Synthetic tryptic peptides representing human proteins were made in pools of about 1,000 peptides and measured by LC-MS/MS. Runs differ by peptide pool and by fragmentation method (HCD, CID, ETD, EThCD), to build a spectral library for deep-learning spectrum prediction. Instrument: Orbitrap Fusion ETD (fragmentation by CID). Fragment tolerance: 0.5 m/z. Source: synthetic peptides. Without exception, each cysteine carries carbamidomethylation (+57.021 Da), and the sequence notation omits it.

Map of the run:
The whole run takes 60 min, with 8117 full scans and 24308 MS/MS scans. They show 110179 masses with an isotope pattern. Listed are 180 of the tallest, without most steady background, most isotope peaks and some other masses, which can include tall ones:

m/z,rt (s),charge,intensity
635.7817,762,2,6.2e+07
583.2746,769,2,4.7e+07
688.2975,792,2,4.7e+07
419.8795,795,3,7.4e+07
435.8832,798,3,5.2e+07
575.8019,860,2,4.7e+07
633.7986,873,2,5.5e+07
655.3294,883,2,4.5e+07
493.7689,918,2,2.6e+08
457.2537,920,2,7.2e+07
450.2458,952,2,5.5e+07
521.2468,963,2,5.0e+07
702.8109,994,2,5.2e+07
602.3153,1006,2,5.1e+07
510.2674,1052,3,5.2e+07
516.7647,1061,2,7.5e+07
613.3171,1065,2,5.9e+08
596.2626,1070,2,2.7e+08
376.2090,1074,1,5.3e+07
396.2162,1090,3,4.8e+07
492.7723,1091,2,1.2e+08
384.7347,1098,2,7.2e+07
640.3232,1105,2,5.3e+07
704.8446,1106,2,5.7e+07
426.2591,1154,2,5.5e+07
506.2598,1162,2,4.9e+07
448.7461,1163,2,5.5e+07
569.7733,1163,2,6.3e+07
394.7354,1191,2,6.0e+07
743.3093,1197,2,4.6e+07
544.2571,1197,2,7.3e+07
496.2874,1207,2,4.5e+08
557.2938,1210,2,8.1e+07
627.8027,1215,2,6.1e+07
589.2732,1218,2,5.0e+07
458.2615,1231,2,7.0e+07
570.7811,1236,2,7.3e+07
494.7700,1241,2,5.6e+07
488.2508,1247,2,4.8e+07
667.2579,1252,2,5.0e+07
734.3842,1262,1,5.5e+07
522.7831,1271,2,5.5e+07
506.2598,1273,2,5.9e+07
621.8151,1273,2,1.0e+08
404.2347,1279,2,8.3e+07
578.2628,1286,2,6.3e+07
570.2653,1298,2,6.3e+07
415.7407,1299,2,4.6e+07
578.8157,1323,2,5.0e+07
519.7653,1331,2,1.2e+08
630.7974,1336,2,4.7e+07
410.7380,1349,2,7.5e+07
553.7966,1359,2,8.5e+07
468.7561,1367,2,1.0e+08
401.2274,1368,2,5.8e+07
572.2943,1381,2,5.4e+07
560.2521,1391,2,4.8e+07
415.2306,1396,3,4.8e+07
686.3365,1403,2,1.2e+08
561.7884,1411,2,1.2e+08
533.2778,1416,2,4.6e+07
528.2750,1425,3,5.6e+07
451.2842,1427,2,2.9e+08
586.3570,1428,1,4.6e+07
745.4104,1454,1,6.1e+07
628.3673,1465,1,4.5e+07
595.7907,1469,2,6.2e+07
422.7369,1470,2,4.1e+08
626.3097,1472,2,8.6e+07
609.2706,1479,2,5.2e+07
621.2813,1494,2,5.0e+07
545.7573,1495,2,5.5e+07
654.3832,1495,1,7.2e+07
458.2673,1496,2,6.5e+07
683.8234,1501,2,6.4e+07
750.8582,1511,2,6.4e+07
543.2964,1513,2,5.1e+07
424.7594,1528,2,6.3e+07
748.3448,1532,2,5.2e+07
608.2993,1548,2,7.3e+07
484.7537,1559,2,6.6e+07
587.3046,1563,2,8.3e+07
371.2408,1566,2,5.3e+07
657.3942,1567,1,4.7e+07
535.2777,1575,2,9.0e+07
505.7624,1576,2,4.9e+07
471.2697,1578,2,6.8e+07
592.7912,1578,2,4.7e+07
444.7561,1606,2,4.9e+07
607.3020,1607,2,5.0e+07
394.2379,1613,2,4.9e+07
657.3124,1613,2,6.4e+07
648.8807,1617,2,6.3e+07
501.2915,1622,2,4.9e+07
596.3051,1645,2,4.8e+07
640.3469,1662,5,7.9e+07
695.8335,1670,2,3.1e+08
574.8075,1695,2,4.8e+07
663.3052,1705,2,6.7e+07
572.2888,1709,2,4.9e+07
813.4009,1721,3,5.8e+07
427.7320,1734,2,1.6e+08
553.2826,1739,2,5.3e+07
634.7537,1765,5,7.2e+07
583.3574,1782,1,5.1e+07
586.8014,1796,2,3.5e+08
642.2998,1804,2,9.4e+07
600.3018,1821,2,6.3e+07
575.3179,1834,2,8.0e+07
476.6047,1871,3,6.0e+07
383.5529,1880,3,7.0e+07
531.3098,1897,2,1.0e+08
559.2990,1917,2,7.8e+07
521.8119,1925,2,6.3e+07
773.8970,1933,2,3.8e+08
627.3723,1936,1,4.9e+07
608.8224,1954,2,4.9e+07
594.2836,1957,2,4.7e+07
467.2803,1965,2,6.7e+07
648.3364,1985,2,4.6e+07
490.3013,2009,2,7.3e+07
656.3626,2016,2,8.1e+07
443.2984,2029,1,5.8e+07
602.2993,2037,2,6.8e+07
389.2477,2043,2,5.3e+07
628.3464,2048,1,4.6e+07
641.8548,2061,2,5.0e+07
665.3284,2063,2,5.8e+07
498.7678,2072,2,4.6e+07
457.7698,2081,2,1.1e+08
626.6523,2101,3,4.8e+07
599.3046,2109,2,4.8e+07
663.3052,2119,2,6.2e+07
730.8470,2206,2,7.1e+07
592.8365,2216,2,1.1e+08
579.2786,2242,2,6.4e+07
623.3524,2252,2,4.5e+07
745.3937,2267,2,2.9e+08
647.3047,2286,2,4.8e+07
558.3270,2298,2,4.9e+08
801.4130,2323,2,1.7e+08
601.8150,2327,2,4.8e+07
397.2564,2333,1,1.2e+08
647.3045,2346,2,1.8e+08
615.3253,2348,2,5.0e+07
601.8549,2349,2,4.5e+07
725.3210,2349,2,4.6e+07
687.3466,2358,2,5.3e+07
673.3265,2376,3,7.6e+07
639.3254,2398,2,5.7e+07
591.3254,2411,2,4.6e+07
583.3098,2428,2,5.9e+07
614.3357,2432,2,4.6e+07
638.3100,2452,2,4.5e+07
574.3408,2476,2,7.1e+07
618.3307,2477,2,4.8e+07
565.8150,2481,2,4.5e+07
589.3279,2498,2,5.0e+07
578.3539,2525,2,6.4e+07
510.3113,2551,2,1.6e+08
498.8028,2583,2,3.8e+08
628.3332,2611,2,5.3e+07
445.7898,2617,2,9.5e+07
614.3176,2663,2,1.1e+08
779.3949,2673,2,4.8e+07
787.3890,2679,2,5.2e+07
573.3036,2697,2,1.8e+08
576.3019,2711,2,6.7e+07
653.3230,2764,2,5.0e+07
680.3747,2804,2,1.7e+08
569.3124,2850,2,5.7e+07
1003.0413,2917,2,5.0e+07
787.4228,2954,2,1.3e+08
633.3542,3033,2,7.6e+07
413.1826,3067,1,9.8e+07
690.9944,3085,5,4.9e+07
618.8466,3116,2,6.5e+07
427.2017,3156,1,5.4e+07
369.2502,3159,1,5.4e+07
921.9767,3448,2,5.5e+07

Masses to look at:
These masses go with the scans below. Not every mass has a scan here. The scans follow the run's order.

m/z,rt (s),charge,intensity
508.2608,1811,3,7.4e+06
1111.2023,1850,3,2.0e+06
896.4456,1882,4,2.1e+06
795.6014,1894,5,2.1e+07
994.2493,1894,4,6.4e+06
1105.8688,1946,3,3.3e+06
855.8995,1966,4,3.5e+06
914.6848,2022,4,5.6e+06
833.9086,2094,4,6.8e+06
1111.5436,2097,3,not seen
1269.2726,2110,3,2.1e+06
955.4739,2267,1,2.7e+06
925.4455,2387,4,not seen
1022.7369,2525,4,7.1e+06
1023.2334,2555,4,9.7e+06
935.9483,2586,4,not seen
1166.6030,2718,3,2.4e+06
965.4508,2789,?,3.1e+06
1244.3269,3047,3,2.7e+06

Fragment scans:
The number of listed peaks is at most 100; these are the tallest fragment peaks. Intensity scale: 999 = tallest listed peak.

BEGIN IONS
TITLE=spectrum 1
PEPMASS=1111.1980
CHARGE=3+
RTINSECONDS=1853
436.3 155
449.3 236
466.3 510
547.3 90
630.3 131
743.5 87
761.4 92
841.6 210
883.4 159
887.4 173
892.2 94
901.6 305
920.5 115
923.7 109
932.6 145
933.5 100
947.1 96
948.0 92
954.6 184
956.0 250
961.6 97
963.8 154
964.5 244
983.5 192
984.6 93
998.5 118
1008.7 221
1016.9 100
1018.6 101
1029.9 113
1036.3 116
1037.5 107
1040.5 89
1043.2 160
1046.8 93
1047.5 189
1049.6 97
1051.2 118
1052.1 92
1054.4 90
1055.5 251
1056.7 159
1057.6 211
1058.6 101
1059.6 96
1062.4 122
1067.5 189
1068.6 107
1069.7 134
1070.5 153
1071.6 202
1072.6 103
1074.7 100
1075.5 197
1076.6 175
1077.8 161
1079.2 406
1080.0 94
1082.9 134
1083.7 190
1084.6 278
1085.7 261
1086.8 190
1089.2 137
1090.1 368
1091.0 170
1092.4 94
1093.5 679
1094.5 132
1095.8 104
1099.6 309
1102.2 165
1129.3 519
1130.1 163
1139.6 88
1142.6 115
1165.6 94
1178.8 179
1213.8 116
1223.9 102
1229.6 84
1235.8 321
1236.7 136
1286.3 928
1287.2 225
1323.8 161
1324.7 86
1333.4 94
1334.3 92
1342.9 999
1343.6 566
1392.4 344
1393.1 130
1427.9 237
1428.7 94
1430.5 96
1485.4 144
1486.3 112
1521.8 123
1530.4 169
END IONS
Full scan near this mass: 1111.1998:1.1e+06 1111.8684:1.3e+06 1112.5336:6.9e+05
Top hit: M(ox)GGTDAVITNVSGSVSSAGRPASASPAPNANADGTK
Estimated confidence: 0.99
Peak annotations:
  887.4 y9
  1055.5 y11
  1142.6 y12
  1213.8 y13
  841.6 y18²⁺
  920.5 y20²⁺
  1129.3 y25²⁺
  1235.8 y27²⁺
  1286.3 y28²⁺
  1342.9 y29²⁺
  1392.4 y30²⁺
  1427.9 y31²⁺
  1485.4 y32²⁺
  761.4 b8
  1075.5 b11
  932.6 b20²⁺
  1178.8 y26²⁺ or b26-H2O²⁺
  1056.7 y11 iso1

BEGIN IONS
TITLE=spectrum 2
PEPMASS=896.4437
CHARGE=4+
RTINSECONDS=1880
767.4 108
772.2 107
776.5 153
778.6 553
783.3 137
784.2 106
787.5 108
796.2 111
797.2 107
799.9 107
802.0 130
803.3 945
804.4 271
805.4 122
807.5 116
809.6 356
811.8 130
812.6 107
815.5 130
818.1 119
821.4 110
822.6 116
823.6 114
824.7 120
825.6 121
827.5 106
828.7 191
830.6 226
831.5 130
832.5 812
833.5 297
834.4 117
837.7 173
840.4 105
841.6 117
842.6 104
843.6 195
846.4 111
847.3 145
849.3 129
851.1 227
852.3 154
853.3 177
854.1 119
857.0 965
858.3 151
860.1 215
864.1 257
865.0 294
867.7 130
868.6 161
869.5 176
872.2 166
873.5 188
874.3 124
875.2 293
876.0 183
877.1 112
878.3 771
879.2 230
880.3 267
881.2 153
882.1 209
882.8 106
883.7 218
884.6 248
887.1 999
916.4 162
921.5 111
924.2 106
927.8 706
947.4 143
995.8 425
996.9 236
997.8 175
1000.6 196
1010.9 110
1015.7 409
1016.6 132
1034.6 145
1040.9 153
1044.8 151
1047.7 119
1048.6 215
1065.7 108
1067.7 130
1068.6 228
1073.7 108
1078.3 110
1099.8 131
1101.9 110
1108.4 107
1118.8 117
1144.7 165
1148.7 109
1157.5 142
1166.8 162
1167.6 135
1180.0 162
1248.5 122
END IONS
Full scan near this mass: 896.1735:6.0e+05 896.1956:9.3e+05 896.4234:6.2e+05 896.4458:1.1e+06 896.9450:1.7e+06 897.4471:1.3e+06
Top hit: GADHTASASLQSVAGTEPGRHPQAVAAVLPAGGCGER
Estimated confidence: 0.85
Peak annotations:
  803.3 y8
  916.4 y9
  1157.5 y12
  1000.6 y20²⁺
  809.6 b25³⁺
  857.0 b27³⁺
  927.8 b29³⁺
  1015.7 y10 or b21²⁺
  804.4 y8 iso1

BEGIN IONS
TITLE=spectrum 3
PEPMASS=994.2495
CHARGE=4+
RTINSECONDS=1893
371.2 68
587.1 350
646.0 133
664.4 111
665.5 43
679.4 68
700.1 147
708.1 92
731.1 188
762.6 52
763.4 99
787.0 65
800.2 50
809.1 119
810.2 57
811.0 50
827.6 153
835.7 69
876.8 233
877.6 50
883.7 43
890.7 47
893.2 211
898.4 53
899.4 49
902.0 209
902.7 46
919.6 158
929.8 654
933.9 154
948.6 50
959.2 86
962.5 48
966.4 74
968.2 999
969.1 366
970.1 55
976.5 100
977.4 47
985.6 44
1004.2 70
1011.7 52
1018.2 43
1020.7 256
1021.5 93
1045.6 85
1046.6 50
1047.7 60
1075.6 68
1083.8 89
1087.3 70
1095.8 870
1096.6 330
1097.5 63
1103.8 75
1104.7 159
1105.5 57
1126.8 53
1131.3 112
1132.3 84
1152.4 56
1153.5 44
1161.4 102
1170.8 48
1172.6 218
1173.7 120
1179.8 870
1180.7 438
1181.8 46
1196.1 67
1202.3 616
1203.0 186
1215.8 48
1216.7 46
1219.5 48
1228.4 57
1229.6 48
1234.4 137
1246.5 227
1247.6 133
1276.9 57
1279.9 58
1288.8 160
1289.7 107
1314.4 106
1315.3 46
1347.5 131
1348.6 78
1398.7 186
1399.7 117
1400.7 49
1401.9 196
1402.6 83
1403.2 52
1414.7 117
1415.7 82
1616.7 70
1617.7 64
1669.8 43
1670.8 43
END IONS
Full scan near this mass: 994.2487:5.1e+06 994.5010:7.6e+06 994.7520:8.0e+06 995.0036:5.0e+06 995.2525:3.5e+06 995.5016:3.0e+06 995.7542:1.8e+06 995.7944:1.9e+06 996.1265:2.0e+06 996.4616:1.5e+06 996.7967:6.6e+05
Top hit: LEQPEEDKYSKPTAPAPSAPPSPSAPEPPKADLFEQK
Estimated confidence: 0.99
Peak annotations:
  664.4 y5
  1075.6 y9
  1172.6 y10
  587.1 y10²⁺
  1398.7 y12
  700.1 y12²⁺
  827.6 y15²⁺
  919.6 y17²⁺
  968.2 y18²⁺
  646.0 y18³⁺
  1095.8 y21²⁺
  1131.3 y22²⁺
  1179.8 y23²⁺
  1314.4 y26²⁺
  876.8 y26³⁺
  1045.6 y30³⁺
  1083.8 y31³⁺
  1202.3 y34³⁺
  371.2 b3
  1219.5 b10
  1347.5 b11
  1616.7 b14
  809.1 b14²⁺
  893.2 b16²⁺
  1020.7 b19²⁺
  1161.4 b22²⁺
  1288.8 b25²⁺
  1401.9 b27²⁺
  665.5 y5 iso1
  1173.7 y10 iso1
  1348.6 b11 iso1
  1399.7 y12 iso1
  1617.7 b14 iso1

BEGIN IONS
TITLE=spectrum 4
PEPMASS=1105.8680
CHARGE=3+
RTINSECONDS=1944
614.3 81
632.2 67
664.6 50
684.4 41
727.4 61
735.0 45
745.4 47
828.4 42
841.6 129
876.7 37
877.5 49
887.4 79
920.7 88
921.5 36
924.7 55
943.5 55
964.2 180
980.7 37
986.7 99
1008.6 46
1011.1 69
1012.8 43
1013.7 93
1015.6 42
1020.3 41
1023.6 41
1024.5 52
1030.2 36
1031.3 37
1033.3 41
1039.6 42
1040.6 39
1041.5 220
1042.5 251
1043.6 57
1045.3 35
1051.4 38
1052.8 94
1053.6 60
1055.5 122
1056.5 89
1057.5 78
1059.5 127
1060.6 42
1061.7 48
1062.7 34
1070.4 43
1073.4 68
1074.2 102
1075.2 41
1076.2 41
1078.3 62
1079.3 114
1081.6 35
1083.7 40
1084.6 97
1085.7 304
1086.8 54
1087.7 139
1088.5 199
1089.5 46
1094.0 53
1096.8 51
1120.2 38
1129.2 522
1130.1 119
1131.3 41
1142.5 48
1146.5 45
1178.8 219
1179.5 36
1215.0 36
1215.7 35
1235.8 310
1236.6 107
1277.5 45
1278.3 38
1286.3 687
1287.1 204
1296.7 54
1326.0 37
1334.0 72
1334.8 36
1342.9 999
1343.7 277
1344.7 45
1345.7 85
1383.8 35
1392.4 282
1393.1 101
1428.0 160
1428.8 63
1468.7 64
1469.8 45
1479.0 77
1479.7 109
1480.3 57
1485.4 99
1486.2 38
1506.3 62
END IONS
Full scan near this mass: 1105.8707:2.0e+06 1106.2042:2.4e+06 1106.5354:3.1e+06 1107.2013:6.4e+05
Against scan 1, the neutral mass is about 15.99 Da lighter. The peaks in common include that scan's y20²⁺, y25²⁺, y27²⁺, y28²⁺, y29²⁺, y30²⁺, y31²⁺ and y32²⁺. Shifted by that mass: that scan's b8 to 745.4, b11 to 1059.5.
Top hit: MGGTDAVITNVSGSVSSAGRPASASPAPNANADGTK
Estimated confidence: 0.99
Peak annotations:
  887.4 y9
  1055.5 y11
  1142.5 y12
  1468.7 y16
  841.6 y18²⁺
  920.7 y20²⁺
  1013.7 y22²⁺
  1085.7 y24²⁺
  1129.2 y25²⁺
  1178.8 y26²⁺
  1235.8 y27²⁺
  1286.3 y28²⁺
  1342.9 y29²⁺
  1392.4 y30²⁺
  1428.0 y31²⁺
  1485.4 y32²⁺
  632.2 b7
  745.4 b8
  1059.5 b11
  1146.5 b12
  1087.7 b24²⁺
  1041.5 b11-H2O
  1042.5 b11-NH3
  614.3 b7-H2O or y20³⁺
  964.2 y21²⁺ or b21-H2O²⁺
  1043.6 b11-NH3 iso1
  1056.5 y11 iso1
  1060.6 b11 iso1
  1469.8 y16 iso1

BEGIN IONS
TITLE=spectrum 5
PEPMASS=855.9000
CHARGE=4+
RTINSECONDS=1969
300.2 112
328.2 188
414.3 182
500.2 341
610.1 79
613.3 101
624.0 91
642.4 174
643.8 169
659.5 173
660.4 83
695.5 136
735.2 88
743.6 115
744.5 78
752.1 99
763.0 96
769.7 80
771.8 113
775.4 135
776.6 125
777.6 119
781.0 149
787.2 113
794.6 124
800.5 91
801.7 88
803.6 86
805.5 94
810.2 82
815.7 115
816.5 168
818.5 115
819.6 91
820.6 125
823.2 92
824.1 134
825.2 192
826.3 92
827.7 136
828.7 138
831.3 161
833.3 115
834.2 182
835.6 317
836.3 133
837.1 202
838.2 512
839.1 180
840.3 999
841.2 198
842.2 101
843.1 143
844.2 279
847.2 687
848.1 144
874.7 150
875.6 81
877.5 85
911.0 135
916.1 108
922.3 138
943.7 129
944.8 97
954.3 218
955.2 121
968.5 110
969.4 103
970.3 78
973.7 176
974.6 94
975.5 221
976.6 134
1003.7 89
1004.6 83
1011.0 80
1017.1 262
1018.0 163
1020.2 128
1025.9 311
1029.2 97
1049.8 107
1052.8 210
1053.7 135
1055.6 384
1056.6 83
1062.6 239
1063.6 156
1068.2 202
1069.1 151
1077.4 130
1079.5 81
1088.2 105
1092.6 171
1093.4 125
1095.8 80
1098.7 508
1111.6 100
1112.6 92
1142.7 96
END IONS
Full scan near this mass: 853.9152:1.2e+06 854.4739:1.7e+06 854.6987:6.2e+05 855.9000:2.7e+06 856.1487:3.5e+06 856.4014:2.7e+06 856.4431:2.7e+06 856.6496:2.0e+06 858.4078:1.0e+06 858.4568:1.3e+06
Top hit: KEDEGVYQCHAANM(ox)VGEAESHSTVTVLDLSK
Estimated confidence: 0.99
Peak annotations:
  775.4 y7
  874.7 y8
  975.5 y9
  1062.6 y10
  837.1 y16²⁺
  1052.8 y20²⁺
  1088.2 y21²⁺
  1055.6 y29³⁺
  624.0 b10²⁺
  659.5 b11²⁺
  1003.7 b18²⁺
  1111.6 b20²⁺
  1025.9 b28³⁺
  1017.1 y19²⁺ or y28³⁺
  875.6 y8 iso1
  976.6 y9 iso1
  1063.6 y10 iso1

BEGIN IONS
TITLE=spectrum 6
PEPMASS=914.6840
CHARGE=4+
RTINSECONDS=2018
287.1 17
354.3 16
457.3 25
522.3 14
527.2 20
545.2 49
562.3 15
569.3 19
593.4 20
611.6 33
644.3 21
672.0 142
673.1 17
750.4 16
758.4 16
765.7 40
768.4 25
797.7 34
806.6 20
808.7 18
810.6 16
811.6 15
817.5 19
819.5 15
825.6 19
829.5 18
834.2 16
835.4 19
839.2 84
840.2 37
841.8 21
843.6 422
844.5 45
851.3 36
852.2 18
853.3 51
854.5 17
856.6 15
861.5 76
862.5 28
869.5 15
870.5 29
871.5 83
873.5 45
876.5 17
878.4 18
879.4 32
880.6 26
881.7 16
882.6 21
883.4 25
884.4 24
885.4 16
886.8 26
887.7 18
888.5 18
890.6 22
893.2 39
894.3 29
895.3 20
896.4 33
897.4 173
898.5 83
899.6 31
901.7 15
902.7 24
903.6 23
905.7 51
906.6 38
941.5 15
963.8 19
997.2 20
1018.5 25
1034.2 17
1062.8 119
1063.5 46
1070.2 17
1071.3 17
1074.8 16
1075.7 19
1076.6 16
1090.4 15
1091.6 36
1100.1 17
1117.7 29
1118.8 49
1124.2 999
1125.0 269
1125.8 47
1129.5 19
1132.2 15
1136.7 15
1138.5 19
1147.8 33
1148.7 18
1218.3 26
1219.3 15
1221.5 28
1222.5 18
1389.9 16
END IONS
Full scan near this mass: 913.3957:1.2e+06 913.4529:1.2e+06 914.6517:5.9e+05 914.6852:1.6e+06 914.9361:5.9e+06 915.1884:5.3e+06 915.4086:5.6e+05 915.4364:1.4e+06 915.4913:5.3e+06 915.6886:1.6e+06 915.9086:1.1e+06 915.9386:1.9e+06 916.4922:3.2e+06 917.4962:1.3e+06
Top hit: GSAAPSPTVRPPDEPPMSSGADTTQPGMEVDAPHLR
Estimated confidence: 0.90
Peak annotations:
  1125.0 y10
  611.6 y11²⁺
  1062.8 y30³⁺
  1124.2 y32³⁺
  768.4 b9
  1118.8 b12
  1218.3 b25²⁺
  1125.8 y10 iso1

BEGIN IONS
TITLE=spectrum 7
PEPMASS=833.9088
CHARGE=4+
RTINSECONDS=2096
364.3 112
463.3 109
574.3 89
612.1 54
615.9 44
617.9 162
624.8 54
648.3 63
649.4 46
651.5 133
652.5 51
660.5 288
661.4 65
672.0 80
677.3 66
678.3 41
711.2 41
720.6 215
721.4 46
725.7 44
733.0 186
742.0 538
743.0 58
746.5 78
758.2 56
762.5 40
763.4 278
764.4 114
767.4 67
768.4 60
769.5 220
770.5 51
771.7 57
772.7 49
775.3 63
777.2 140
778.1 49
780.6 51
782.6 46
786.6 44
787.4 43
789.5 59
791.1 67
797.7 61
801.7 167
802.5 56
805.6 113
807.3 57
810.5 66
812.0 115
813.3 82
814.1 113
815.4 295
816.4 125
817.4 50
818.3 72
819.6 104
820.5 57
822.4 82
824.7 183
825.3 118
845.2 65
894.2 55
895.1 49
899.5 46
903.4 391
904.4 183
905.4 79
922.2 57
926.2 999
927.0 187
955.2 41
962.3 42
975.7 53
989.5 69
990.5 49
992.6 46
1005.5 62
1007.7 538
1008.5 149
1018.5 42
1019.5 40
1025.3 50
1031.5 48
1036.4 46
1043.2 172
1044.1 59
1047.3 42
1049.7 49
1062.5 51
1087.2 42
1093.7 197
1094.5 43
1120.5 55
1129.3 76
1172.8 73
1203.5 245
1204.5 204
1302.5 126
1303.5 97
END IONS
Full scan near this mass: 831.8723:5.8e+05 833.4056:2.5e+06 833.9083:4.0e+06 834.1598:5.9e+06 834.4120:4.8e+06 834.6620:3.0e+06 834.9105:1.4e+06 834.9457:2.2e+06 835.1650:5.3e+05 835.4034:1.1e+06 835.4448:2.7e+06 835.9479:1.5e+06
Top hit: AERPGPPGGAVSATAYPDTPAEFPPHLQAGAM(ox)R
Estimated confidence: 0.98
Peak annotations:
  899.5 y8
  769.5 y14²⁺
  926.2 y17²⁺
  617.9 y17³⁺
  1007.7 y18²⁺
  1043.2 y19²⁺
  1172.8 y22²⁺
  815.4 y23³⁺
  989.5 b11
  574.3 b13²⁺
  660.5 b15²⁺
  742.0 b16²⁺
  903.4 y27-H2O³⁺
  733.0 b16-H2O²⁺
  1093.7 y10 or y20²⁺
  990.5 b11 iso1

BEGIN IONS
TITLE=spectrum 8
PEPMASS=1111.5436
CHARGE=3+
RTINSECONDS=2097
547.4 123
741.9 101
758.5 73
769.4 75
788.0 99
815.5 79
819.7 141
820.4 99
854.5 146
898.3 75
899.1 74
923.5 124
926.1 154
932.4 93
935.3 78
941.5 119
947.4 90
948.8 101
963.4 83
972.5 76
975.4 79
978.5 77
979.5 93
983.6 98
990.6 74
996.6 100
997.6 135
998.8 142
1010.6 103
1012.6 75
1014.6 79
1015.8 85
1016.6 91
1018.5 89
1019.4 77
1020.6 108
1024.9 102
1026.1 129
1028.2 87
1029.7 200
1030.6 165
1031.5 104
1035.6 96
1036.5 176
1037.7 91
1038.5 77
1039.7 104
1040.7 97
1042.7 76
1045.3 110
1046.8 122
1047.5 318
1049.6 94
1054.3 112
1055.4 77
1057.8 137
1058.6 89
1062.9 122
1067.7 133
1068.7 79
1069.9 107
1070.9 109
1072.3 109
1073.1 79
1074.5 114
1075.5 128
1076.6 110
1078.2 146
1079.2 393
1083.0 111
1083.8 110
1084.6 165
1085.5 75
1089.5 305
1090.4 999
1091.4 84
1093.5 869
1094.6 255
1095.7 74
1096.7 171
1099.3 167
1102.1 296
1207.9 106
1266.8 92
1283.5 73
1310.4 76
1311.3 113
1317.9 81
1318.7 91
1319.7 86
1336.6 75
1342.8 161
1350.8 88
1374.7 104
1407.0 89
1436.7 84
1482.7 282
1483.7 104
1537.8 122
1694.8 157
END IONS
Same neutral mass as scan 7, at another charge and at about the same time. The peaks in common include scan 7's b16²⁺, y14²⁺ and y17²⁺.
Top hit: AERPGPPGGAVSATAYPDTPAEFPPHLQAGAM(ox)R
Estimated confidence: 0.90
Peak annotations:
  996.6 y9
  547.4 y10²⁺
  1537.8 y14
  769.4 y14²⁺
  926.1 y17²⁺
  1482.7 b16
  741.9 b16²⁺
  1694.8 b18
  1342.8 b27²⁺
  1407.0 b28²⁺
  978.5 y9-H2O
  979.5 y9-NH3
  972.5 b11-NH3
  1093.5 y10 or y20²⁺
  1483.7 b16 iso1

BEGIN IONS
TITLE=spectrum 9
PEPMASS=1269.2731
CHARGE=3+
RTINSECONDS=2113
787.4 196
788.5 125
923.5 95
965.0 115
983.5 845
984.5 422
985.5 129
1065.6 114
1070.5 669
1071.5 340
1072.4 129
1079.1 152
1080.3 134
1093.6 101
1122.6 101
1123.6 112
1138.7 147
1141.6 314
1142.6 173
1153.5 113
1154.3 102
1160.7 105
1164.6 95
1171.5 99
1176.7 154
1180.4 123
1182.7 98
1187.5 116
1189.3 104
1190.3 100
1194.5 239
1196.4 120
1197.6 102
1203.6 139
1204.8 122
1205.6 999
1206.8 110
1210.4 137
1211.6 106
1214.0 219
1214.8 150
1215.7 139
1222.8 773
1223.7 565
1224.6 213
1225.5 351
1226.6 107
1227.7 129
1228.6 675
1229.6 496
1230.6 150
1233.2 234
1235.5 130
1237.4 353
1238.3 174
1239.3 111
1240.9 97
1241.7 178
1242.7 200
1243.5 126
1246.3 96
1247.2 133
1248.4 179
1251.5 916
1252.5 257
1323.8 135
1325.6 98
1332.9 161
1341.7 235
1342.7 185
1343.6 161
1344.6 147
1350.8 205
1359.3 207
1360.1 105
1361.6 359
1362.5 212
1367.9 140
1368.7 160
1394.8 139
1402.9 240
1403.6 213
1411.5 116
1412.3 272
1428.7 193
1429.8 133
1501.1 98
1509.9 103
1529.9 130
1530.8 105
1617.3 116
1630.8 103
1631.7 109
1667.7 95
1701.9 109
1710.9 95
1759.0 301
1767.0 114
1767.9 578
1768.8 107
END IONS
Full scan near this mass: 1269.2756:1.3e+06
Top hit: SWEGLSSHTSSTTPSGGN(deam)ATTQTTSLSASPVSNLSNPR
Estimated confidence: 0.70
Not ruled out: SWEGLSSHTSSTTPSGGNATTQTTSLSASPVSNLSNPR at M+1 [0.15]; SWEGLSSHTSSTTPSGGNATTQ(deam)TTSLSASPVSNLSNPR [0.05]
Peak annotations for the first candidate:
  787.4 y7
  983.5 y9
  1070.5 y10
  1141.6 y11
  1228.6 y12
  1341.7 y13
  1428.7 y14
  1529.9 y15
  1630.8 y16
  1759.0 y17
  1222.8 y25²⁺
  1367.9 y28²⁺
  1617.3 y33²⁺
  1767.0 y36²⁺
  1361.6 b13
  923.5 b19²⁺
  1233.2 b25²⁺
  1368.7 b28²⁺
  1412.3 b29²⁺
  1710.9 b35²⁺
  1767.9 b36²⁺
  1123.6 y11-H2O
  788.5 y7 iso1
  984.5 y9 iso1
  1071.5 y10 iso1
  1142.6 y11 iso1
  1229.6 y12 iso1
  1342.7 y13 iso1
  1362.5 b13 iso1
  1429.8 y14 iso1
  1530.8 y15 iso1
  1631.7 y16 iso1

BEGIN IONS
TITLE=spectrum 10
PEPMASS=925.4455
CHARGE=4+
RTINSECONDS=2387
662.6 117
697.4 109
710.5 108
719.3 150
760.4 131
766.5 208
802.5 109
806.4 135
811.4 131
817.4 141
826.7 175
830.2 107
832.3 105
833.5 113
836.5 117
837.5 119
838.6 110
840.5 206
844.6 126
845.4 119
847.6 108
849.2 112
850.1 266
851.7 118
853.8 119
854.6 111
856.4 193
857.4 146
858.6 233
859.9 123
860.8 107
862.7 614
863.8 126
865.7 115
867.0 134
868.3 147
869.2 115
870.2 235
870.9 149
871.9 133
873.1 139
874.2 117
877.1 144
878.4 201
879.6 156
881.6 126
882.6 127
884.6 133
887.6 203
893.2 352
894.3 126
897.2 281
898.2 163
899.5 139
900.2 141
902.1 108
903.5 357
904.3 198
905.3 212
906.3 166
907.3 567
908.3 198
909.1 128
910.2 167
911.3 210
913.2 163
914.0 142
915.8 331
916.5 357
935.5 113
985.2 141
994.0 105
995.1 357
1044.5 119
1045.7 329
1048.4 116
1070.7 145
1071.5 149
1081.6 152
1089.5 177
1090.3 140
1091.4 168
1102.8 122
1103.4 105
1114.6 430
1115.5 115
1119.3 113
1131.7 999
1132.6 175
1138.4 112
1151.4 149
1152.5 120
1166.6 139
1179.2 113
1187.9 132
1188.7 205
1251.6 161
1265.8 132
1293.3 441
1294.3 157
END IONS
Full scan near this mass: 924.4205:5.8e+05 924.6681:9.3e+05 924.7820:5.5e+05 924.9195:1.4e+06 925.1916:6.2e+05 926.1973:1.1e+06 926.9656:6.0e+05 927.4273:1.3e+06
Top hit: AGLRNESEQEPLLGDTPGSREWDILETEEHYK
Estimated confidence: 0.90
Peak annotations:
  806.4 y6
  935.5 y7
  1048.4 y8
  995.1 y16²⁺
  1045.7 y17²⁺
  1131.7 y19²⁺
  1293.3 y22²⁺
  862.7 y22³⁺
  1114.6 b10
  1119.3 b21²⁺
  1115.5 b10 iso1

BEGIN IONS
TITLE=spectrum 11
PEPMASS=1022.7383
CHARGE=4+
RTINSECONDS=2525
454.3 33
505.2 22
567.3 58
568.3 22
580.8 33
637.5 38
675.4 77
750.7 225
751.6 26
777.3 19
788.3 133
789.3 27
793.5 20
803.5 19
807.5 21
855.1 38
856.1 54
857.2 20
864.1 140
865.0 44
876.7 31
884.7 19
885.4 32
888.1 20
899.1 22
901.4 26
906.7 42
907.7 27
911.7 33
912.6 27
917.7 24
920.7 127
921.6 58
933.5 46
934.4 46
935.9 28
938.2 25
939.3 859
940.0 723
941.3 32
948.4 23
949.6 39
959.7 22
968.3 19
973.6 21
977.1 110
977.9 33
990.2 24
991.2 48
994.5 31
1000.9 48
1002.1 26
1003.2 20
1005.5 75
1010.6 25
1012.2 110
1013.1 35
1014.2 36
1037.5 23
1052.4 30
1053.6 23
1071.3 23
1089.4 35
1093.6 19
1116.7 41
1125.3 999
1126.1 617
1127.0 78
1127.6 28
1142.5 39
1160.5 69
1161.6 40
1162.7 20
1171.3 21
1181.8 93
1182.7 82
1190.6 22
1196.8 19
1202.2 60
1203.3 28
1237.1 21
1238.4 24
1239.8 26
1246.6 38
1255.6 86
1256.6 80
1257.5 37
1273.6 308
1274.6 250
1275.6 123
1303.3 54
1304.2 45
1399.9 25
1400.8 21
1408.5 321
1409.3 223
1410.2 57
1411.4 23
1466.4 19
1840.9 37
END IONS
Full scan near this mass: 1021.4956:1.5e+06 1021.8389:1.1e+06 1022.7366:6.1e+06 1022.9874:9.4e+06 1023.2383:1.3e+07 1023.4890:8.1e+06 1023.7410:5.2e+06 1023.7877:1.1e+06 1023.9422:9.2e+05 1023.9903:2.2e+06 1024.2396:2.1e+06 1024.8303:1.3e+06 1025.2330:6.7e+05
Top hit: EDKLPYEDVAIPLNELPEPEQDNGGTTESVKEQEM(ox)K
Estimated confidence: 0.90
Peak annotations:
  994.5 y8
  1012.2 y18²⁺
  1125.3 y20²⁺
  750.7 y20³⁺
  1181.8 y21²⁺
  788.3 y21³⁺
  1303.3 y23²⁺
  1408.5 y25²⁺
  939.3 y25³⁺
  977.1 y26³⁺
  1089.4 b9
  1160.5 b10
  1273.6 b11
  864.1 b15²⁺
  920.7 b16²⁺
  1142.5 b10-H2O
  1255.6 b11-H2O
  1161.6 b10 iso1
  1274.6 b11 iso1

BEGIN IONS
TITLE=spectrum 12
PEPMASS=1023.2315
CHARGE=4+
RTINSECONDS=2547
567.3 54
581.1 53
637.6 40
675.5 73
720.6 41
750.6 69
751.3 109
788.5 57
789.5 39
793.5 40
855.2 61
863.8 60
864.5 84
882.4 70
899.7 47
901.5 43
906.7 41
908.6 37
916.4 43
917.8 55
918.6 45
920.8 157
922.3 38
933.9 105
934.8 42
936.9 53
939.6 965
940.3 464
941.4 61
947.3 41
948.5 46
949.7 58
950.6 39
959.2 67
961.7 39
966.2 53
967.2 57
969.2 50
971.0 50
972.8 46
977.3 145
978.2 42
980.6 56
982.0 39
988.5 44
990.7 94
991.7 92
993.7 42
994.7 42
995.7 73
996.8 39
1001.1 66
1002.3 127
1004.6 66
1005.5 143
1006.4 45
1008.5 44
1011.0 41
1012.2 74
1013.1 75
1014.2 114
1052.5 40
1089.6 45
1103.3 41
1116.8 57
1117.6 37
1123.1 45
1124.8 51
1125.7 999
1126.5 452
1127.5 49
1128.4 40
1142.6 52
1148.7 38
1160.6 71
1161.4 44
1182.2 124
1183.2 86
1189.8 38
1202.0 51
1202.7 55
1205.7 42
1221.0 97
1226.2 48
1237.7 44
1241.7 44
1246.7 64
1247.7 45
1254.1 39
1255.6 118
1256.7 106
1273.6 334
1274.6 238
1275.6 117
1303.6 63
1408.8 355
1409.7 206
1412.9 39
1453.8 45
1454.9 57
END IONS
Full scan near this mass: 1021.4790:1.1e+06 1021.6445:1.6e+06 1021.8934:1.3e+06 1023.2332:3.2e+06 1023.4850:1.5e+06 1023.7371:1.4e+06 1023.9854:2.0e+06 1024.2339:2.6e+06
Top hit: EDKLPYEDVAIPLN(deam)ELPEPEQDN(deam)GGTTESVKEQEM(ox)K
Estimated confidence: 0.35
Not ruled out: EDKLPYEDVAIPLNELPEPEQDN(deam)GGTTESVKEQ(deam)EM(ox)K [0.25]; EDKLPYEDVAIPLN(deam)ELPEPEQDNGGTTESVKEQ(deam)EM(ox)K [0.10]; EDKLPYEDVAIPLNELPEPEQ(deam)DNGGTTESVKEQEM(ox)K at M+1 [0.05]
Peak annotations for the first candidate:
  1125.7 y20²⁺
  1182.2 y21²⁺
  1408.8 y25²⁺
  1089.6 b9
  1160.6 b10
  1273.6 b11
  864.5 b15²⁺
  920.8 b16²⁺
  1255.6 b11-H2O
  977.3 y8-NH3 or y26³⁺
  1161.4 b10 iso1
  1256.7 b11-H2O iso1
  1274.6 b11 iso1

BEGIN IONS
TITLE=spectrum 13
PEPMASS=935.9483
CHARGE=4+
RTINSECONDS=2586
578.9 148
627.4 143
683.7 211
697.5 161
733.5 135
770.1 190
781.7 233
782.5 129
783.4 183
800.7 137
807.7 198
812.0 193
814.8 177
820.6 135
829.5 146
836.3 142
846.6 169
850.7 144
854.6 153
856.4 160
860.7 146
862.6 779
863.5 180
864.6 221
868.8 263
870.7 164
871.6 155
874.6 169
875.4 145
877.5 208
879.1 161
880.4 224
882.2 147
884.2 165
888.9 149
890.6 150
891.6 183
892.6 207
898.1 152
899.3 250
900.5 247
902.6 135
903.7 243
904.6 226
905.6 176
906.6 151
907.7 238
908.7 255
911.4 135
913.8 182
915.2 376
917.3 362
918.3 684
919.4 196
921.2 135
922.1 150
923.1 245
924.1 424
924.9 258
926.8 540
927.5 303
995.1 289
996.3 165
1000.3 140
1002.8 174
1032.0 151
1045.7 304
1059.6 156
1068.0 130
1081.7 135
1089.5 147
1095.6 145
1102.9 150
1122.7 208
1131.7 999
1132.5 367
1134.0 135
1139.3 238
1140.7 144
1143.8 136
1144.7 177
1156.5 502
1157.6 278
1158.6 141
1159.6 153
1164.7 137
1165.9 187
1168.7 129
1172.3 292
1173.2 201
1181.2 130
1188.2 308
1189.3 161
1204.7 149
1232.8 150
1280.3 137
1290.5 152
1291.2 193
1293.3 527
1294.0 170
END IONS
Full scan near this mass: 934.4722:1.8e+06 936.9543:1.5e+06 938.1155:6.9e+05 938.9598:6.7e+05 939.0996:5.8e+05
Against scan 10, the neutral mass is about 42.01 Da heavier. The peaks in common include that scan's y16²⁺, y17²⁺, y19²⁺, y22²⁺ and y22³⁺. Shifted by that mass: scan 10's b10 to 1156.5.
Top hit: (ac)-AGLRNESEQEPLLGDTPGSREWDILETEEHYK
Estimated confidence: 0.99
Peak annotations:
  995.1 y16²⁺
  1045.7 y17²⁺
  1131.7 y19²⁺
  1188.2 y20²⁺
  1293.3 y22²⁺
  862.6 y22³⁺
  899.3 b8
  1156.5 b10
  1157.6 b10 iso1

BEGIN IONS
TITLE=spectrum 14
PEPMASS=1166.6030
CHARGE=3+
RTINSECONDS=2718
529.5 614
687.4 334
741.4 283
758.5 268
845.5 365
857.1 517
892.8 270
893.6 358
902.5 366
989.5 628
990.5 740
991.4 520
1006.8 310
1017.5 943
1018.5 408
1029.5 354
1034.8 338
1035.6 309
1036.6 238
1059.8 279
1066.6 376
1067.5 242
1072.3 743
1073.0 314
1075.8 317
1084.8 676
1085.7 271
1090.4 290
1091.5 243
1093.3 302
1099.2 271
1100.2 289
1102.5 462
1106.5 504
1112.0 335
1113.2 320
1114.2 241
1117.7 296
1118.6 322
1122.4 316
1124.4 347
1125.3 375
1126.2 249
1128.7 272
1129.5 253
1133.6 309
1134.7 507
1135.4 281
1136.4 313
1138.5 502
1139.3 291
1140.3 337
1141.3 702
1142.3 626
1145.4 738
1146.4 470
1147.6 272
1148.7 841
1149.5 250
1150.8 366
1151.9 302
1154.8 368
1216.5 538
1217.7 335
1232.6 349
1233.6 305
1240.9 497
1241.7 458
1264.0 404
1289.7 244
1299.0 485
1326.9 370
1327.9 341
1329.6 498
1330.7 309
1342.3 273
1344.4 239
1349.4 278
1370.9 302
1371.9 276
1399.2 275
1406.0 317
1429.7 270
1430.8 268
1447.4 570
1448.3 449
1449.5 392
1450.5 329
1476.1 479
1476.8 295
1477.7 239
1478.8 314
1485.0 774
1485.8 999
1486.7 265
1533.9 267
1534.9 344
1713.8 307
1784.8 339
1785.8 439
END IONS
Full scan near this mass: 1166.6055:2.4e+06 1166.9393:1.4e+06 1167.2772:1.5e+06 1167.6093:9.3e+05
Top hit: SPVPPPKPSGSPCTPLLPMAGVLAQN(deam)GSASAPGTVR at M+1
Estimated confidence: 0.25
Not ruled out: SPVPPPKPSGSPCTPLLPMAGVLAQ(deam)N(deam)GSASAPGTVR [0.15]
The 1 Da shift has two readings: isotope or deamidation.
Peak annotations for the first candidate:
  529.5 y5
  687.4 y7
  758.5 y8
  845.5 y9
  902.5 y10
  1017.5 y11
  1145.4 y12
  1216.5 y13
  1329.6 y14
  1485.8 y16
  1784.8 y19
  892.8 y19²⁺
  1349.4 y28²⁺
  1128.7 b12
  857.1 b17²⁺
  1006.8 b20²⁺
  1084.8 b22²⁺
  1141.3 b23²⁺
  1240.9 b25²⁺
  1326.9 b27²⁺
  1406.0 b29²⁺
  1485.0 b31²⁺
  741.4 y8-NH3
  1018.5 y11 iso1
  1146.4 y12 iso1
  1217.7 y13 iso1
  1330.7 y14 iso1
  1785.8 y19 iso1

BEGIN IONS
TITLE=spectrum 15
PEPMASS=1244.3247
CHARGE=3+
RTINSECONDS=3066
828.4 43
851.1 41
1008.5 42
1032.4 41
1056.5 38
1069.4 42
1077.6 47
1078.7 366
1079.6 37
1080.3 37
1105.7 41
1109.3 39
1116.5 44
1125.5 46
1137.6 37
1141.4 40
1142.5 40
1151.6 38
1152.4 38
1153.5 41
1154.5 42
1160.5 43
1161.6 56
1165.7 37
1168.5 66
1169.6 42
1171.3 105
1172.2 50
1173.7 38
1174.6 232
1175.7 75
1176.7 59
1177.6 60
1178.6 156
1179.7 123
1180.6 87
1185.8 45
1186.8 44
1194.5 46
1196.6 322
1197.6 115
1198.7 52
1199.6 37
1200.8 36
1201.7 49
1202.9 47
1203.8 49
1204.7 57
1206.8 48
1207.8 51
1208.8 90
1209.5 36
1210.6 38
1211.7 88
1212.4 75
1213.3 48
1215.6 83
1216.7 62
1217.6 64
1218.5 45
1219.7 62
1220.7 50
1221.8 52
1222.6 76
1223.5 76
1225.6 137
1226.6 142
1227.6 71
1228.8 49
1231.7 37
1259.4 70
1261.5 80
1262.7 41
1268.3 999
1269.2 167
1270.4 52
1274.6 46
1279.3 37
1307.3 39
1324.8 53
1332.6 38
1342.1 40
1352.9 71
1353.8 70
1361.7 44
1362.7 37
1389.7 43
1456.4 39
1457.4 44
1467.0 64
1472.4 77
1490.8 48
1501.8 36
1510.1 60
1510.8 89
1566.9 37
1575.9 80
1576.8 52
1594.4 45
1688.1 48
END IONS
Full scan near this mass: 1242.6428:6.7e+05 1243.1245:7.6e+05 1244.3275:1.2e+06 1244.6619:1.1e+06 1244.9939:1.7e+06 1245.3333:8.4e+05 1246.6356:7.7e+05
Top hit: SGLVGGQLSGGLGLPPGKPPSSSPLTGASPPSFLQGLCR
Estimated confidence: 0.90
Peak annotations:
  1077.6 y9
  1174.6 y10
  1261.5 y11
  1332.6 y12
  1389.7 y13
  1490.8 y14
  1078.7 y21²⁺
  1171.3 y23²⁺
  1268.3 y25²⁺
  1215.6 y38³⁺
  1196.6 b14
  1575.9 b18
  1178.6 b14-H2O
  1226.6 b28-H2O²⁺
  1175.7 y10 iso1
  1197.6 b14 iso1
  1576.8 b18 iso1

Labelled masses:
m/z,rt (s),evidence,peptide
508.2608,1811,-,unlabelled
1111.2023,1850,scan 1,M(ox)GGTDAVITNVSGSVSSAGRPASASPAPNANADGTK
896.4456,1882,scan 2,GADHTASASLQSVAGTEPGRHPQAVAAVLPAGGCGER
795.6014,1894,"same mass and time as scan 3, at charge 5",LEQPEEDKYSKPTAPAPSAPPSPSAPEPPKADLFEQK
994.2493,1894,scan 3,LEQPEEDKYSKPTAPAPSAPPSPSAPEPPKADLFEQK
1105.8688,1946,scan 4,MGGTDAVITNVSGSVSSAGRPASASPAPNANADGTK
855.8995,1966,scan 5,KEDEGVYQCHAANM(ox)VGEAESHSTVTVLDLSK
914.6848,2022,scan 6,GSAAPSPTVRPPDEPPMSSGADTTQPGMEVDAPHLR
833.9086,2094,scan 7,AERPGPPGGAVSATAYPDTPAEFPPHLQAGAM(ox)R
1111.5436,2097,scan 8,AERPGPPGGAVSATAYPDTPAEFPPHLQAGAM(ox)R
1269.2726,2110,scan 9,SWEGLSSHTSSTTPSGGN(deam)ATTQTTSLSASPVSNLSNPR (modification uncertain)
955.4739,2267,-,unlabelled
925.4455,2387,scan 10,AGLRNESEQEPLLGDTPGSREWDILETEEHYK
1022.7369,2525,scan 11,EDKLPYEDVAIPLNELPEPEQDNGGTTESVKEQEM(ox)K
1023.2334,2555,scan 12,EDKLPYEDVAIPLN(deam)ELPEPEQDN(deam)GGTTESVKEQEM(ox)K (only a guess)
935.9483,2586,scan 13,(ac)-AGLRNESEQEPLLGDTPGSREWDILETEEHYK
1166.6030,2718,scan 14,SPVPPPKPSGSPCTPLLPMAGVLAQN(deam)GSASAPGTVR at M+1 (only a guess)
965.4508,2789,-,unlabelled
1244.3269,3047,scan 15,SGLVGGQLSGGLGLPPGKPPSSSPLTGASPPSFLQGLCR